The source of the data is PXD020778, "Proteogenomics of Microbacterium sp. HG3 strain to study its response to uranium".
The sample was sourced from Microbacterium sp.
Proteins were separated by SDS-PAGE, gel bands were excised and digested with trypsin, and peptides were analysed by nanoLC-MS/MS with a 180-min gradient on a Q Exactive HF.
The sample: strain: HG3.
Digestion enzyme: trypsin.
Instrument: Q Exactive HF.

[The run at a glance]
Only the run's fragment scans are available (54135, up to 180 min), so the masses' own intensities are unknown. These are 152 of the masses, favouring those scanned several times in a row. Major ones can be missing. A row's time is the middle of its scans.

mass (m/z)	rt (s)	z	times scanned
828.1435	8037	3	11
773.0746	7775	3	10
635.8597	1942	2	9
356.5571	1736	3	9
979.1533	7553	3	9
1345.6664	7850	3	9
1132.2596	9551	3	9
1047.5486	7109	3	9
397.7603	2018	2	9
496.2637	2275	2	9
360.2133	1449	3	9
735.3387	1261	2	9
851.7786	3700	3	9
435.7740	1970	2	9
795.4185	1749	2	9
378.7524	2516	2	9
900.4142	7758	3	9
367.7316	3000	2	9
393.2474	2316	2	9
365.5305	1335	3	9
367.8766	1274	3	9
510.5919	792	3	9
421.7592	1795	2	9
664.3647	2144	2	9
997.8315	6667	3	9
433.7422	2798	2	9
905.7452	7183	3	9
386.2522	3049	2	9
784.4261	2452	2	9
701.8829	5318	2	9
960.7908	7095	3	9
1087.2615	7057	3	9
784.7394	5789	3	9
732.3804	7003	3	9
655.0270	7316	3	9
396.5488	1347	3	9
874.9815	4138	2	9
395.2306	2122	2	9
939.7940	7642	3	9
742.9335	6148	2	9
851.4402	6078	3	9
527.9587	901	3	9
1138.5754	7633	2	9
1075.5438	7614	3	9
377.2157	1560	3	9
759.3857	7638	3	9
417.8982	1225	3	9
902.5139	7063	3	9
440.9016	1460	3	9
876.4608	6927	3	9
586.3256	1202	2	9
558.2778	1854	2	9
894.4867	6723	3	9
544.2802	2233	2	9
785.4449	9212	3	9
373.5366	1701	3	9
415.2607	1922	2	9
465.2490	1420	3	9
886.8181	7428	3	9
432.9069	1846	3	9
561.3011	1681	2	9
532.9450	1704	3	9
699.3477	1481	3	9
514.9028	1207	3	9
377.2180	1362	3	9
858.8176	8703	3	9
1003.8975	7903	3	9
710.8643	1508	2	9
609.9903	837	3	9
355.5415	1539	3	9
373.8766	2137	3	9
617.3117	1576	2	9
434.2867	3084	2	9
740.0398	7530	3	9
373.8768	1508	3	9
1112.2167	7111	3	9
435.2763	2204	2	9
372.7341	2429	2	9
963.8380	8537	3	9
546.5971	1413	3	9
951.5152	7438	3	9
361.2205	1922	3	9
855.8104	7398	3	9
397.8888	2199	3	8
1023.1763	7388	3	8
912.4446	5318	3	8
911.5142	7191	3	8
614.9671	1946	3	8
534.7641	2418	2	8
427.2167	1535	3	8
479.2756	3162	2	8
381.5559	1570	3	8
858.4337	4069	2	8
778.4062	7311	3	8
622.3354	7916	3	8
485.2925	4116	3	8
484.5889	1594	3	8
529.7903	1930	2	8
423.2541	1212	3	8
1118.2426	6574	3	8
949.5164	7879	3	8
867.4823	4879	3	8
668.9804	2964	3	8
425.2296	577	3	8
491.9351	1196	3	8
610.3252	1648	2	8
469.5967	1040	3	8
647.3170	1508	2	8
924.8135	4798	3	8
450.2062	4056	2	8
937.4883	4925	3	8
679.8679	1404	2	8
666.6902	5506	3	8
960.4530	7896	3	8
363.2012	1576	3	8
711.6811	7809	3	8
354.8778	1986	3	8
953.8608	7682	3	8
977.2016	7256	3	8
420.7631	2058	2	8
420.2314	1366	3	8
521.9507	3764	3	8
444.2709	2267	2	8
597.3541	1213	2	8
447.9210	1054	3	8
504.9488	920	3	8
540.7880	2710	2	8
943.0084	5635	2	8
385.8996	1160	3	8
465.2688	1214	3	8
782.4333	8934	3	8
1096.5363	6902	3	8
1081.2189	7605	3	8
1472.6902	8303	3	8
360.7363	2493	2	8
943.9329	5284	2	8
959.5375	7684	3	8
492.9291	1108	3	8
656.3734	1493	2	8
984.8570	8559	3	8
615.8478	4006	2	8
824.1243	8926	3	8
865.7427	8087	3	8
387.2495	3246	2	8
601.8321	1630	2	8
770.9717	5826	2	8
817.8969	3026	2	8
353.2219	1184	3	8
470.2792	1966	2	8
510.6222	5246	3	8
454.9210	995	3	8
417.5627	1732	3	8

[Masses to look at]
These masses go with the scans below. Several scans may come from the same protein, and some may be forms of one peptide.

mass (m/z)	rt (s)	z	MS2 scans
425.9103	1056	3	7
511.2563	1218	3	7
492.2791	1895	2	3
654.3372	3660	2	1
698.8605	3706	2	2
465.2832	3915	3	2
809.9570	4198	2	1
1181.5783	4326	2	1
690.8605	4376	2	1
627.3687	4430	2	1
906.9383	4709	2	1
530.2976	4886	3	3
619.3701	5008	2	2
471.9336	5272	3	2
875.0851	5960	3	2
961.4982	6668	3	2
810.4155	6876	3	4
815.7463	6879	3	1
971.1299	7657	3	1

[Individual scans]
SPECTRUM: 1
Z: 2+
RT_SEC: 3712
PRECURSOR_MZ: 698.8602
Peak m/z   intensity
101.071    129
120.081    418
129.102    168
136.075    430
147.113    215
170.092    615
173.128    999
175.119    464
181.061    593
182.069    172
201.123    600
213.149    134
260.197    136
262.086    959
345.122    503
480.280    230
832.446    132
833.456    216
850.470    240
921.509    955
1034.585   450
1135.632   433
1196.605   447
Ranked matches:
1. NM(ox)TIAEQLGYLK - 99%
Source protein: Ribonuclease J (NMQ05_10300, A0ACD4B1R2, Microbacterium maritypicum)
Ions assigned: 147.11 y(1); 260.20 y(2); 480.28 y(4); 850.47 y(7); 921.51 y(8); 1034.59 y(9); 1135.63 y(10); 262.09 b(2); 129.10 y(1)-H2O; 832.45 y(7)-H2O; 833.46 y(7)-NH3; 345.12 b(3)-H2O; 101.07 imm Q; 136.08 imm Y

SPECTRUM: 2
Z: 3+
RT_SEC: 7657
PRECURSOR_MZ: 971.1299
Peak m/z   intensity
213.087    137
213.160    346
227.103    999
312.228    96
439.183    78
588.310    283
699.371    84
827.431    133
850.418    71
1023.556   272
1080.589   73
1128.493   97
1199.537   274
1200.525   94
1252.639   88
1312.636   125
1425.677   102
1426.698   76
Ranked matches:
1. SVPEPDPGAADELAHLLADYFDGEQVR - 60%
2. anything else - 40%
Ions assigned: 588.31 y(5); 850.42 y(7); 1128.49 y(9); 1199.54 y(10); 1312.64 y(11); 1425.68 y(12); 439.18 int PEPD

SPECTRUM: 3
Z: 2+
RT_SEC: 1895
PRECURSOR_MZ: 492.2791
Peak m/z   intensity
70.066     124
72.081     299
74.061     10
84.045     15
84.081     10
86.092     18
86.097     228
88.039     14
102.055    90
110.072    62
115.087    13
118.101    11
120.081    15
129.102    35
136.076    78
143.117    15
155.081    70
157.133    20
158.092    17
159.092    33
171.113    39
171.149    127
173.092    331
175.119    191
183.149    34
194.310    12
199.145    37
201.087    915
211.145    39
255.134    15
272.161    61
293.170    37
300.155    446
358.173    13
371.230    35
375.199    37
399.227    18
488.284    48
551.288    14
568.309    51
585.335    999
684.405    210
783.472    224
Ranked matches:
1. AEVVPLAER - 99%
Source protein: ABC transporter (MLI01_02760, A0A4Y4B0V5, Microbacterium maritypicum)
Ions assigned: 175.12 y(1); 375.20 y(3); 488.28 y(4); 585.34 y(5); 293.17 y(5)^2; 684.41 y(6); 783.47 y(7); 201.09 b(2); 300.16 b(3); 399.23 b(4); 158.09 y(1)-NH3; 358.17 y(3)-NH3; 568.31 y(5)-NH3; 173.09 a(2); 272.16 a(3); 371.23 a(4); 171.15 int VV-CO; 183.15 int PL-CO; 199.15 int VV; 211.15 int PL; 70.07 imm P; 72.08 imm V; 84.05 imm E-H2O; 86.10 imm L/I; 102.06 imm E

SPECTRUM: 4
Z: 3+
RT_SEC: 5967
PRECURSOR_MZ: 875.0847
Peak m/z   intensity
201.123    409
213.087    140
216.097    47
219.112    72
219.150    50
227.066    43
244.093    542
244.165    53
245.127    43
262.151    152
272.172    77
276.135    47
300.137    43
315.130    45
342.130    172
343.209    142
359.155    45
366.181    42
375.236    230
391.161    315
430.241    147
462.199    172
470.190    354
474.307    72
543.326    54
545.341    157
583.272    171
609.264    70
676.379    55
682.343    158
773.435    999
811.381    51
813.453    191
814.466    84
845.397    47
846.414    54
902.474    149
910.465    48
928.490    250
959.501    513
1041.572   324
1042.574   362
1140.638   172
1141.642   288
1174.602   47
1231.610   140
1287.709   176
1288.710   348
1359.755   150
Ranked matches:
1. DLPDEQIVYMSTGSQGEPMAVLSR - 99%
Source protein: Ribonuclease J (NMQ05_10300, A0ACD4B1R2, Microbacterium maritypicum)
Ions assigned: 262.15 y(2); 375.24 y(3); 474.31 y(4); 545.34 y(5); 676.38 y(6); 773.44 y(7); 902.47 y(8); 959.50 y(9); 1174.60 y(11); 1231.61 y(12); 811.38 b(7); 910.47 b(8); 245.13 y(2)-NH3; 201.12 a(2); 300.14 int PMA; 315.13 int QGE; 342.13 int PDE; 470.19 int PDEQ; 583.27 int PDEQI; 682.34 int PDEQIV
Probably mixed in: DQFAFVLDGNVISAPR [z=2] - 244.09 b(2); 272.17 y(2); 343.21 y(3); 391.16 b(3); 430.24 y(4); 462.20 b(4); 543.33 y(5); 609.26 b(5); 813.45 y(8); 928.49 y(9); 1041.57 y(10); 1140.64 y(11); 1287.71 y(12)

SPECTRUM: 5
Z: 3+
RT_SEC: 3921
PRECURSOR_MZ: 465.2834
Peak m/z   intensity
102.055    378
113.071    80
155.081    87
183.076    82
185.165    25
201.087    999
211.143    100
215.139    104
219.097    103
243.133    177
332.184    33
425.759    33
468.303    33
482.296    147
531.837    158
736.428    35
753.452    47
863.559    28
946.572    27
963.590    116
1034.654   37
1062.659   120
Ranked matches:
1. RRPMIVPLVIEA - 90%
Source protein: Ribonuclease J (NMQ05_10300, A0ACD4B1R2, Microbacterium maritypicum)
Ions assigned: 219.10 y(2); 332.18 y(3); 753.45 b(6); 425.76 b(7)^2; 963.59 b(8); 482.30 b(8)^2; 1062.66 b(9); 531.84 b(9)^2; 201.09 y(2)-H2O; 736.43 b(6)-NH3; 946.57 b(8)-NH3; 211.14 int PL; 215.14 int IE-CO; 243.13 int IE; 102.06 imm E

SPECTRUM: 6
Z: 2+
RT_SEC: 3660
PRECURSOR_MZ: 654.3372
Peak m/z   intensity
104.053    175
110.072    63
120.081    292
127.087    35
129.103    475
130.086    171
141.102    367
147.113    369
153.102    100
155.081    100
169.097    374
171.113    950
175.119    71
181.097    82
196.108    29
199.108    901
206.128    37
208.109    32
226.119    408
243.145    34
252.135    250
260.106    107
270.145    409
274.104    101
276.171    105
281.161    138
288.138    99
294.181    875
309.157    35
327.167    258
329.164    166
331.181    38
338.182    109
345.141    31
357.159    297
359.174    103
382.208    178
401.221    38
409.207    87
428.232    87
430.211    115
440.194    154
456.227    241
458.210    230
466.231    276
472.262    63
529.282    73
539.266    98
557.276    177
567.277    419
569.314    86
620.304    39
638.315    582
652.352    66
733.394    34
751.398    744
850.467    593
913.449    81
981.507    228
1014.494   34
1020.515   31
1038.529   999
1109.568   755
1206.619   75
Ranked matches:
1. TPAGMVLATGDFK - 99%
Source protein: Ribonuclease J (NMQ05_10300, A0ACD4B1R2, Microbacterium maritypicum)
Ions assigned: 147.11 y(1); 294.18 y(2); 409.21 y(3); 466.23 y(4); 567.28 y(5); 638.32 y(6); 751.40 y(7); 850.47 y(8); 981.51 y(9); 1038.53 y(10); 1109.57 y(11); 1206.62 y(12); 199.11 b(2); 270.15 b(3); 327.17 b(4); 458.21 b(5); 557.28 b(6); 1014.49 b(11); 129.10 y(1)-H2O; 130.09 y(1)-NH3; 276.17 y(2)-H2O; 620.30 y(6)-H2O; 733.39 y(7)-H2O; 1020.52 y(10)-H2O; 181.10 b(2)-H2O; 252.14 b(3)-H2O; 309.16 b(4)-H2O; 440.19 b(5)-H2O; 539.27 b(6)-H2O; 652.35 b(7)-H2O; 171.11 a(2); 430.21 a(5); 529.28 a(6); 141.10 int PA-CO; 169.10 int PA; 226.12 int PAG; 260.11 int AGM; 274.10 int TGD; 288.14 int GMV; 345.14 int ATGD; 357.16 int PAGM; 359.17 int AGMV; 401.22 int GMVL; 456.23 int PAGMV; 569.31 int PAGMVL; 104.05 imm M; 120.08 imm F

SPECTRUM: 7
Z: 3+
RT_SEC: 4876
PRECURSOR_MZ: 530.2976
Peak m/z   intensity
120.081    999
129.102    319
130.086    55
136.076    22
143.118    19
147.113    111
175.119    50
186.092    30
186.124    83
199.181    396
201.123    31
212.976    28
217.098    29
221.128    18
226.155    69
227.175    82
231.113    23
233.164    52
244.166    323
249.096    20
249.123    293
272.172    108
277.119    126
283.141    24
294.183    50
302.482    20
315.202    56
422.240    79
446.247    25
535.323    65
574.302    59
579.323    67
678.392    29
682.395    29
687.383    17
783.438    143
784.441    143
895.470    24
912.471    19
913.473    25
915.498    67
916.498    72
Ranked matches:
1. ILFDGKDLLQMAPK - 99%
Source protein: ABC transporter (MLI01_02760, A0A4Y4B0V5, Microbacterium maritypicum)
Ions assigned: 147.11 y(1); 244.17 y(2); 315.20 y(3); 446.25 y(4); 574.30 y(5); 687.38 y(6); 915.50 y(8); 227.18 b(2); 129.10 y(1)-H2O; 130.09 y(1)-NH3; 226.16 y(2)-H2O; 783.44 y(7)-NH3; 199.18 a(2); 186.12 int GK; 120.08 imm F; 784.44 y(7)-NH3 13C; 916.50 y(8) 13C

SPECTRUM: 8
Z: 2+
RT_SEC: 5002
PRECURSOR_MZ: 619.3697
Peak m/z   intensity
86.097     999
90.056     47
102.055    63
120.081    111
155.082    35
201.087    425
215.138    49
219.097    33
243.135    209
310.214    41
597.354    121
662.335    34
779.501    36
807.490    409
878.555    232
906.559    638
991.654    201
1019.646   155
Relative to scan 5, this peptide measures about 156.10 Da lighter. The peaks in common include that scan's y(2). Shifted by that mass: scan 5's b(6) to 597.35 (b(5) here), b(8) to 807.49 (b(7) here), b(9) to 906.56 (b(8) here).
Ranked matches:
1. RPMIVPLVIEA - 99%
Source protein: Ribonuclease J (NMQ05_10300, A0ACD4B1R2, Microbacterium maritypicum)
Ions assigned: 90.06 y(1); 219.10 y(2); 597.35 b(5); 807.49 b(7); 906.56 b(8); 1019.65 b(9); 201.09 y(2)-H2O; 779.50 a(7); 991.65 a(9); 215.14 int IE-CO; 243.14 int IE; 310.21 int IVP; 86.10 imm L/I; 102.06 imm E

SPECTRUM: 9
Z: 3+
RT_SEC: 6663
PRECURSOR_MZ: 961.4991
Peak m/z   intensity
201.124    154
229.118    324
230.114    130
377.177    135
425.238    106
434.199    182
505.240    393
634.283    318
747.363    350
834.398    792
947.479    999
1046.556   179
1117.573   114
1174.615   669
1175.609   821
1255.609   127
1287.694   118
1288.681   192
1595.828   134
Ranked matches:
1. EVLTQPVHEYTQGLLGAVLSIEAGSDR - 90%
Source protein: ABC transporter (MLI01_02760, A0A4Y4B0V5, Microbacterium maritypicum)
Ions assigned: 377.18 y(3); 434.20 y(4); 505.24 y(5); 634.28 y(6); 747.36 y(7); 834.40 y(8); 947.48 y(9); 1046.56 y(10); 1117.57 y(11); 1174.62 y(12); 1287.69 y(13); 229.12 b(2); 1595.83 b(14); 425.24 b(4)-H2O; 1288.68 b(25)-NH3^2; 201.12 a(2); 230.11 int TQ; 1175.61 y(12) 13C

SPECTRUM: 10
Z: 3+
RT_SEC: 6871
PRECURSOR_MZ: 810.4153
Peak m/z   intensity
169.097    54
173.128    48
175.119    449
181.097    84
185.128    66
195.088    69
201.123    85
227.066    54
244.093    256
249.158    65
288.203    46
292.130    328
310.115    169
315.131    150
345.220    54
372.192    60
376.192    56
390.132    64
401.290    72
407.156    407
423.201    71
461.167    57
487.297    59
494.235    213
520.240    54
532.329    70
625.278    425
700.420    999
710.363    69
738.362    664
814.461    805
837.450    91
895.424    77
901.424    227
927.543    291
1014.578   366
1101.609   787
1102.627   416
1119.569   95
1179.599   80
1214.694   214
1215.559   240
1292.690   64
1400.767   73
Ranked matches:
1. GHDIAMIYQDALSSLNPAMLIR - 99%
Source protein: ABC transporter (MLI01_02760, A0A4Y4B0V5, Microbacterium maritypicum)
Ions assigned: 175.12 y(1); 288.20 y(2); 401.29 y(3); 532.33 y(4); 700.42 y(6); 814.46 y(7); 927.54 y(8); 1014.58 y(9); 1101.61 y(10); 1214.69 y(11); 1400.77 y(13); 195.09 b(2); 310.12 b(3); 423.20 b(4); 494.24 b(5); 625.28 b(6); 738.36 b(7); 901.42 b(8); 1215.56 b(11); 710.36 a(7); 169.10 int PA; 173.13 int LS-CO; 185.13 int IA; 201.12 int LS; 244.09 int QD; 292.13 int YQ; 315.13 int QDA; 407.16 int YQD; 520.24 int IYQD

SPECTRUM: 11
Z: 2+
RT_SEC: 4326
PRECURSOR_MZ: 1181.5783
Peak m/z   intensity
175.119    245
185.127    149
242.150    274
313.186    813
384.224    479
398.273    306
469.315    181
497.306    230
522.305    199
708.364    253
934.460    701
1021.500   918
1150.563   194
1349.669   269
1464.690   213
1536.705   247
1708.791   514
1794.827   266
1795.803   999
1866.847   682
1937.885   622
Ranked matches:
1. ALAGLAASGDADSLQSPEGEALYR - 90%
Source protein: Transcriptional repressor (NMQ05_17365, A0ACD4B642, Microbacterium maritypicum)
Ions assigned: 175.12 y(1); 522.31 y(4); 708.36 y(6); 934.46 y(8); 1021.50 y(9); 1349.67 y(12); 1464.69 y(13); 1794.83 y(17); 185.13 b(2); 313.19 b(4); 497.31 b(6); 469.32 a(6); 242.15 int LQ

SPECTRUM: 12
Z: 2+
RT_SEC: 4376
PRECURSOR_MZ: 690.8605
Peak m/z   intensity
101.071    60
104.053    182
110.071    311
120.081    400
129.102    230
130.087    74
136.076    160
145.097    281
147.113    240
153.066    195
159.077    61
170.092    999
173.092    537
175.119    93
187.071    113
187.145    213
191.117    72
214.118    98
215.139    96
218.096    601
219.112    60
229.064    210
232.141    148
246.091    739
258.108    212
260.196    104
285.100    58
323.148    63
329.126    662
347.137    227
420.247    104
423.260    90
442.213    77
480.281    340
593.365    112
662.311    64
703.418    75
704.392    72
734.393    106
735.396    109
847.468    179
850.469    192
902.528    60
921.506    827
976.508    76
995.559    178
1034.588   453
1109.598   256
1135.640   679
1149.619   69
Relative to scan 1, this peptide measures about 16.00 Da lighter. The peaks in common include scan 1's y(1), y(2), y(4), y(7), y(8), y(9) and y(10). Moved by the same mass: that scan's b(2) to 246.09.
Ranked matches:
1. NMTIAEQLGYLK - 99%
Source protein: Ribonuclease J (NMQ05_10300, A0ACD4B1R2, Microbacterium maritypicum)
Ions assigned: 147.11 y(1); 260.20 y(2); 423.26 y(3); 480.28 y(4); 593.37 y(5); 850.47 y(7); 921.51 y(8); 1034.59 y(9); 1135.64 y(10); 246.09 b(2); 347.14 b(3); 129.10 y(1)-H2O; 130.09 y(1)-NH3; 704.39 y(6)-NH3; 229.06 b(2)-NH3; 329.13 b(3)-H2O; 442.21 b(4)-H2O; 218.10 a(2); 187.15 int TI-CO; 215.14 int TI; 258.11 int EQ; 101.07 imm Q; 104.05 imm M; 136.08 imm Y

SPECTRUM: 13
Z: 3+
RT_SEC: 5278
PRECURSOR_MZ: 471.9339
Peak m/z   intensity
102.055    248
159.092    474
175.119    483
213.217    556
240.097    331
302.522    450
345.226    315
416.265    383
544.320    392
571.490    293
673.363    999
Ranked matches:
1. VSAAWLIEQAGIR - 90%
Source protein: UDP-N-acetylmuramate dehydrogenase (NMQ05_14410, A0ACD4B494, Microbacterium maritypicum)
Ions assigned: 175.12 y(1); 345.23 y(3); 416.27 y(4); 544.32 y(5); 673.36 y(6); 102.06 imm E; 159.09 imm W

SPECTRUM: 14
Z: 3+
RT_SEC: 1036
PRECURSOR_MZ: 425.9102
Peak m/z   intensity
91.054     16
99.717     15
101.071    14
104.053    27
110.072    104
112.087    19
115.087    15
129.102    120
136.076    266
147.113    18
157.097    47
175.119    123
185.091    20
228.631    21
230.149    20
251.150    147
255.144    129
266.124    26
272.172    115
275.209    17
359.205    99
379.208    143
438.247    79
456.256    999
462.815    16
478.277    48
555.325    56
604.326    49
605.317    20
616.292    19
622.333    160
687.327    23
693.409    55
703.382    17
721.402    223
Ranked matches:
1. LHQVSGVVPSPR - 99%
Source protein: ABC transporter (MLI01_02760, A0A4Y4B0V5, Microbacterium maritypicum)
Ions assigned: 175.12 y(1); 272.17 y(2); 359.21 y(3); 456.26 y(4); 228.63 y(4)^2; 555.33 y(5); 251.15 b(2); 379.21 b(3); 478.28 b(4); 622.33 b(6); 721.40 b(7); 255.14 y(2)-NH3; 438.25 y(4)-H2O; 693.41 y(7)-H2O; 604.33 b(6)-H2O; 703.38 b(7)-H2O; 129.10 int GV-CO; 157.10 int GV; 185.09 int PS; 266.12 int HQ; 101.07 imm Q; 110.07 imm H; 112.09 imm R-NH3

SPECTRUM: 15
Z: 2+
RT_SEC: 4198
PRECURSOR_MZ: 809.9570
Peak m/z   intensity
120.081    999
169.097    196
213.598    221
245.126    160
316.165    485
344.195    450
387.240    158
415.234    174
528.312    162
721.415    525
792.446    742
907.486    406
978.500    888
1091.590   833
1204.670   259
Ranked matches:
1. APFVLLADAPVGHVGR - 99%
Ions assigned: 721.42 y(7); 792.45 y(8); 907.49 y(9); 978.50 y(10); 1091.59 y(11); 1204.67 y(12); 169.10 b(2); 316.17 b(3); 415.23 b(4); 528.31 b(5); 387.24 a(4); 245.13 int PF; 344.20 int PFV; 120.08 imm F

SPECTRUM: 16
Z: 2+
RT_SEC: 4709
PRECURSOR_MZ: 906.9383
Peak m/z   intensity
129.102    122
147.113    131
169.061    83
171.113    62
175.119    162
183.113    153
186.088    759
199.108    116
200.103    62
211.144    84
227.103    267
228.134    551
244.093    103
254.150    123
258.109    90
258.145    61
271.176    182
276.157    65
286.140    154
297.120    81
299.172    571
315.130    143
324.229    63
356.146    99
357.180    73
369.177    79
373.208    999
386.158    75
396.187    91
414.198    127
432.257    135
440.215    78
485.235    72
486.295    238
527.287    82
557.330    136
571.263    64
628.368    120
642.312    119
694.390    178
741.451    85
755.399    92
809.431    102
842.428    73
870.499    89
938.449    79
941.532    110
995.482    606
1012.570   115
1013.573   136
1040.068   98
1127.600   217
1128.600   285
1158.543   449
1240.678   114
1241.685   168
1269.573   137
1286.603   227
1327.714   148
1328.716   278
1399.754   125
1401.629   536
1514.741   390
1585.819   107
Ranked matches:
1. ANILDQYGEDYVSAVR - 99%
Source protein: ABC transporter (MLI01_02760, A0A4Y4B0V5, Microbacterium maritypicum)
Ions assigned: 175.12 y(1); 432.26 y(4); 694.39 y(6); 995.48 y(9); 1158.54 y(10); 1286.60 y(11); 1401.63 y(12); 186.09 b(2); 299.17 b(3); 527.29 b(5); 571.26 y(10)-NH3^2; 1269.57 y(11)-NH3; 169.06 b(2)-NH3; 271.18 a(3); 171.11 int AV; 244.09 int DQ; 258.15 int VSA; 357.18 int LDQ
Probably mixed in: GAVADASLDAAELAALPEK [z=2] - 147.11 y(1); 228.13 b(3); 276.16 y(2); 373.21 y(3); 414.20 b(5); 485.24 b(6); 486.30 y(4); 557.33 y(5); 628.37 y(6); 741.45 y(7); 870.50 y(8); 941.53 y(9); 1012.57 y(10); 1127.60 y(11); 1240.68 y(12); 1327.71 y(13)

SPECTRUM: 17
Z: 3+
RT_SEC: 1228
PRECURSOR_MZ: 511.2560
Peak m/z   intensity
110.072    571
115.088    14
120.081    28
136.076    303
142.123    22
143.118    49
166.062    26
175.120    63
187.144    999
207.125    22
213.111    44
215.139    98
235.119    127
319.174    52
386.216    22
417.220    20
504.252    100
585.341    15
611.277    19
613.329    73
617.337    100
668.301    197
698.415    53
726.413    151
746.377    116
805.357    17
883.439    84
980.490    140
Ranked matches:
1. TLSSYPHELSGGQR - 99%
Source protein: ABC transporter (MLI01_02760, A0A4Y4B0V5, Microbacterium maritypicum)
Ions assigned: 175.12 y(1); 417.22 y(4); 504.25 y(5); 617.34 y(6); 746.38 y(7); 883.44 y(8); 980.49 y(9); 215.14 b(2); 187.14 a(2); 207.13 int PH-CO; 235.12 int PH; 110.07 imm H; 136.08 imm Y

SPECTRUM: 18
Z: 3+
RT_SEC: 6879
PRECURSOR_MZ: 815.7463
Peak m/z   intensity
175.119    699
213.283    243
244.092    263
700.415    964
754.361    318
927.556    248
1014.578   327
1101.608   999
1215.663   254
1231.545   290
Relative to scan 10, this peptide measures about 15.99 Da heavier. Recurring here: that scan's y(1), y(6), y(8), y(9) and y(10). Shifted by that mass: scan 10's b(7) to 754.36, b(11) to 1231.55.
Ranked matches:
1. GHDIAM(ox)IYQDALSSLNPAMLIR - 90%
Source protein: ABC transporter (MLI01_02760, A0A4Y4B0V5, Microbacterium maritypicum)
Ions assigned: 175.12 y(1); 700.42 y(6); 927.56 y(8); 1014.58 y(9); 1101.61 y(10); 754.36 b(7); 1231.55 b(11); 244.09 int QD

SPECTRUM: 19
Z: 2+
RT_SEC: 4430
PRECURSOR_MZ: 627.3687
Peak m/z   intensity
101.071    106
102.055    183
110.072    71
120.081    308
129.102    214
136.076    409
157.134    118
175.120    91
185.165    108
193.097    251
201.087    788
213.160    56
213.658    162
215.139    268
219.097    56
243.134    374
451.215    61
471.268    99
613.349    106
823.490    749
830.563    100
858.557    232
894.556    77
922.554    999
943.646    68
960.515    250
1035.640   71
Compared with scan 8, this peptide measures about 16.00 Da heavier. The peaks in common include that scan's y(2). Moved by the same mass: that scan's b(5) to 613.35, b(7) to 823.49, b(8) to 922.55, b(9) to 1035.64.
Ranked matches:
1. RPM(ox)IVPLVIEA - 90%
Source protein: Ribonuclease J (NMQ05_10300, A0ACD4B1R2, Microbacterium maritypicum)
Ions assigned: 219.10 y(2); 613.35 b(5); 823.49 b(7); 922.55 b(8); 1035.64 b(9); 201.09 y(2)-H2O; 858.56 b(8)-CH4SO; 894.56 a(8); 185.17 int IV-CO; 213.16 int IV; 215.14 int IE-CO; 243.13 int IE; 102.06 imm E

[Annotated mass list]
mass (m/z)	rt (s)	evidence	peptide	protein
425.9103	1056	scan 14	LHQVSGVVPSPR	ABC transporter (A0A4Y4B0V5)
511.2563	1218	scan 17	TLSSYPHELSGGQR	ABC transporter (A0A4Y4B0V5)
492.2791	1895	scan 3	AEVVPLAER	ABC transporter (A0A4Y4B0V5)
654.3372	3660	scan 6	TPAGMVLATGDFK	Ribonuclease J (A0ACD4B1R2)
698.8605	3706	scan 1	NM(ox)TIAEQLGYLK	Ribonuclease J (A0ACD4B1R2)
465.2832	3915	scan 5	RRPMIVPLVIEA	Ribonuclease J (A0ACD4B1R2)
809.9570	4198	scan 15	APFVLLADAPVGHVGR	-
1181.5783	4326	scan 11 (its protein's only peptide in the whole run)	ALAGLAASGDADSLQSPEGEALYR	Transcriptional repressor (A0ACD4B642) (rests on one peptide)
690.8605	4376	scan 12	NMTIAEQLGYLK	Ribonuclease J (A0ACD4B1R2)
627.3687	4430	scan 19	RPM(ox)IVPLVIEA	Ribonuclease J (A0ACD4B1R2)
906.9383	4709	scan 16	ANILDQYGEDYVSAVR	ABC transporter (A0A4Y4B0V5)
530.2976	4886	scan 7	ILFDGKDLLQMAPK	ABC transporter (A0A4Y4B0V5)
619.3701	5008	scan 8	RPMIVPLVIEA	Ribonuclease J (A0ACD4B1R2)
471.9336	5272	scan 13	VSAAWLIEQAGIR	UDP-N-acetylmuramate dehydrogenase (A0ACD4B494)
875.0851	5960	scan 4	DLPDEQIVYMSTGSQGEPMAVLSR	Ribonuclease J (A0ACD4B1R2)
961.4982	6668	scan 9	EVLTQPVHEYTQGLLGAVLSIEAGSDR	ABC transporter (A0A4Y4B0V5)
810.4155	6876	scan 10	GHDIAMIYQDALSSLNPAMLIR	ABC transporter (A0A4Y4B0V5)
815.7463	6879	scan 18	GHDIAM(ox)IYQDALSSLNPAMLIR	ABC transporter (A0A4Y4B0V5)
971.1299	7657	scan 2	SVPEPDPGAADELAHLLADYFDGEQVR (uncertain)	-

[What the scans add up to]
- Scans 1, 4, 5, 6, 8, 12 and 19: 5 peptides of Ribonuclease J (NMQ05_10300, A0ACD4B1R2, Microbacterium maritypicum). These scans cover residues 160-172, 269-280, 294-317 and 547-558 of its 558 residues.
- Scans 3, 7, 9, 10, 14, 16, 17 and 18: 7 peptides of ABC transporter (MLI01_02760, A0A4Y4B0V5, Microbacterium maritypicum). These scans cover residues 165-180, 335-343, 430-443, 450-471, 500-513 and 594-632 of its 683 residues.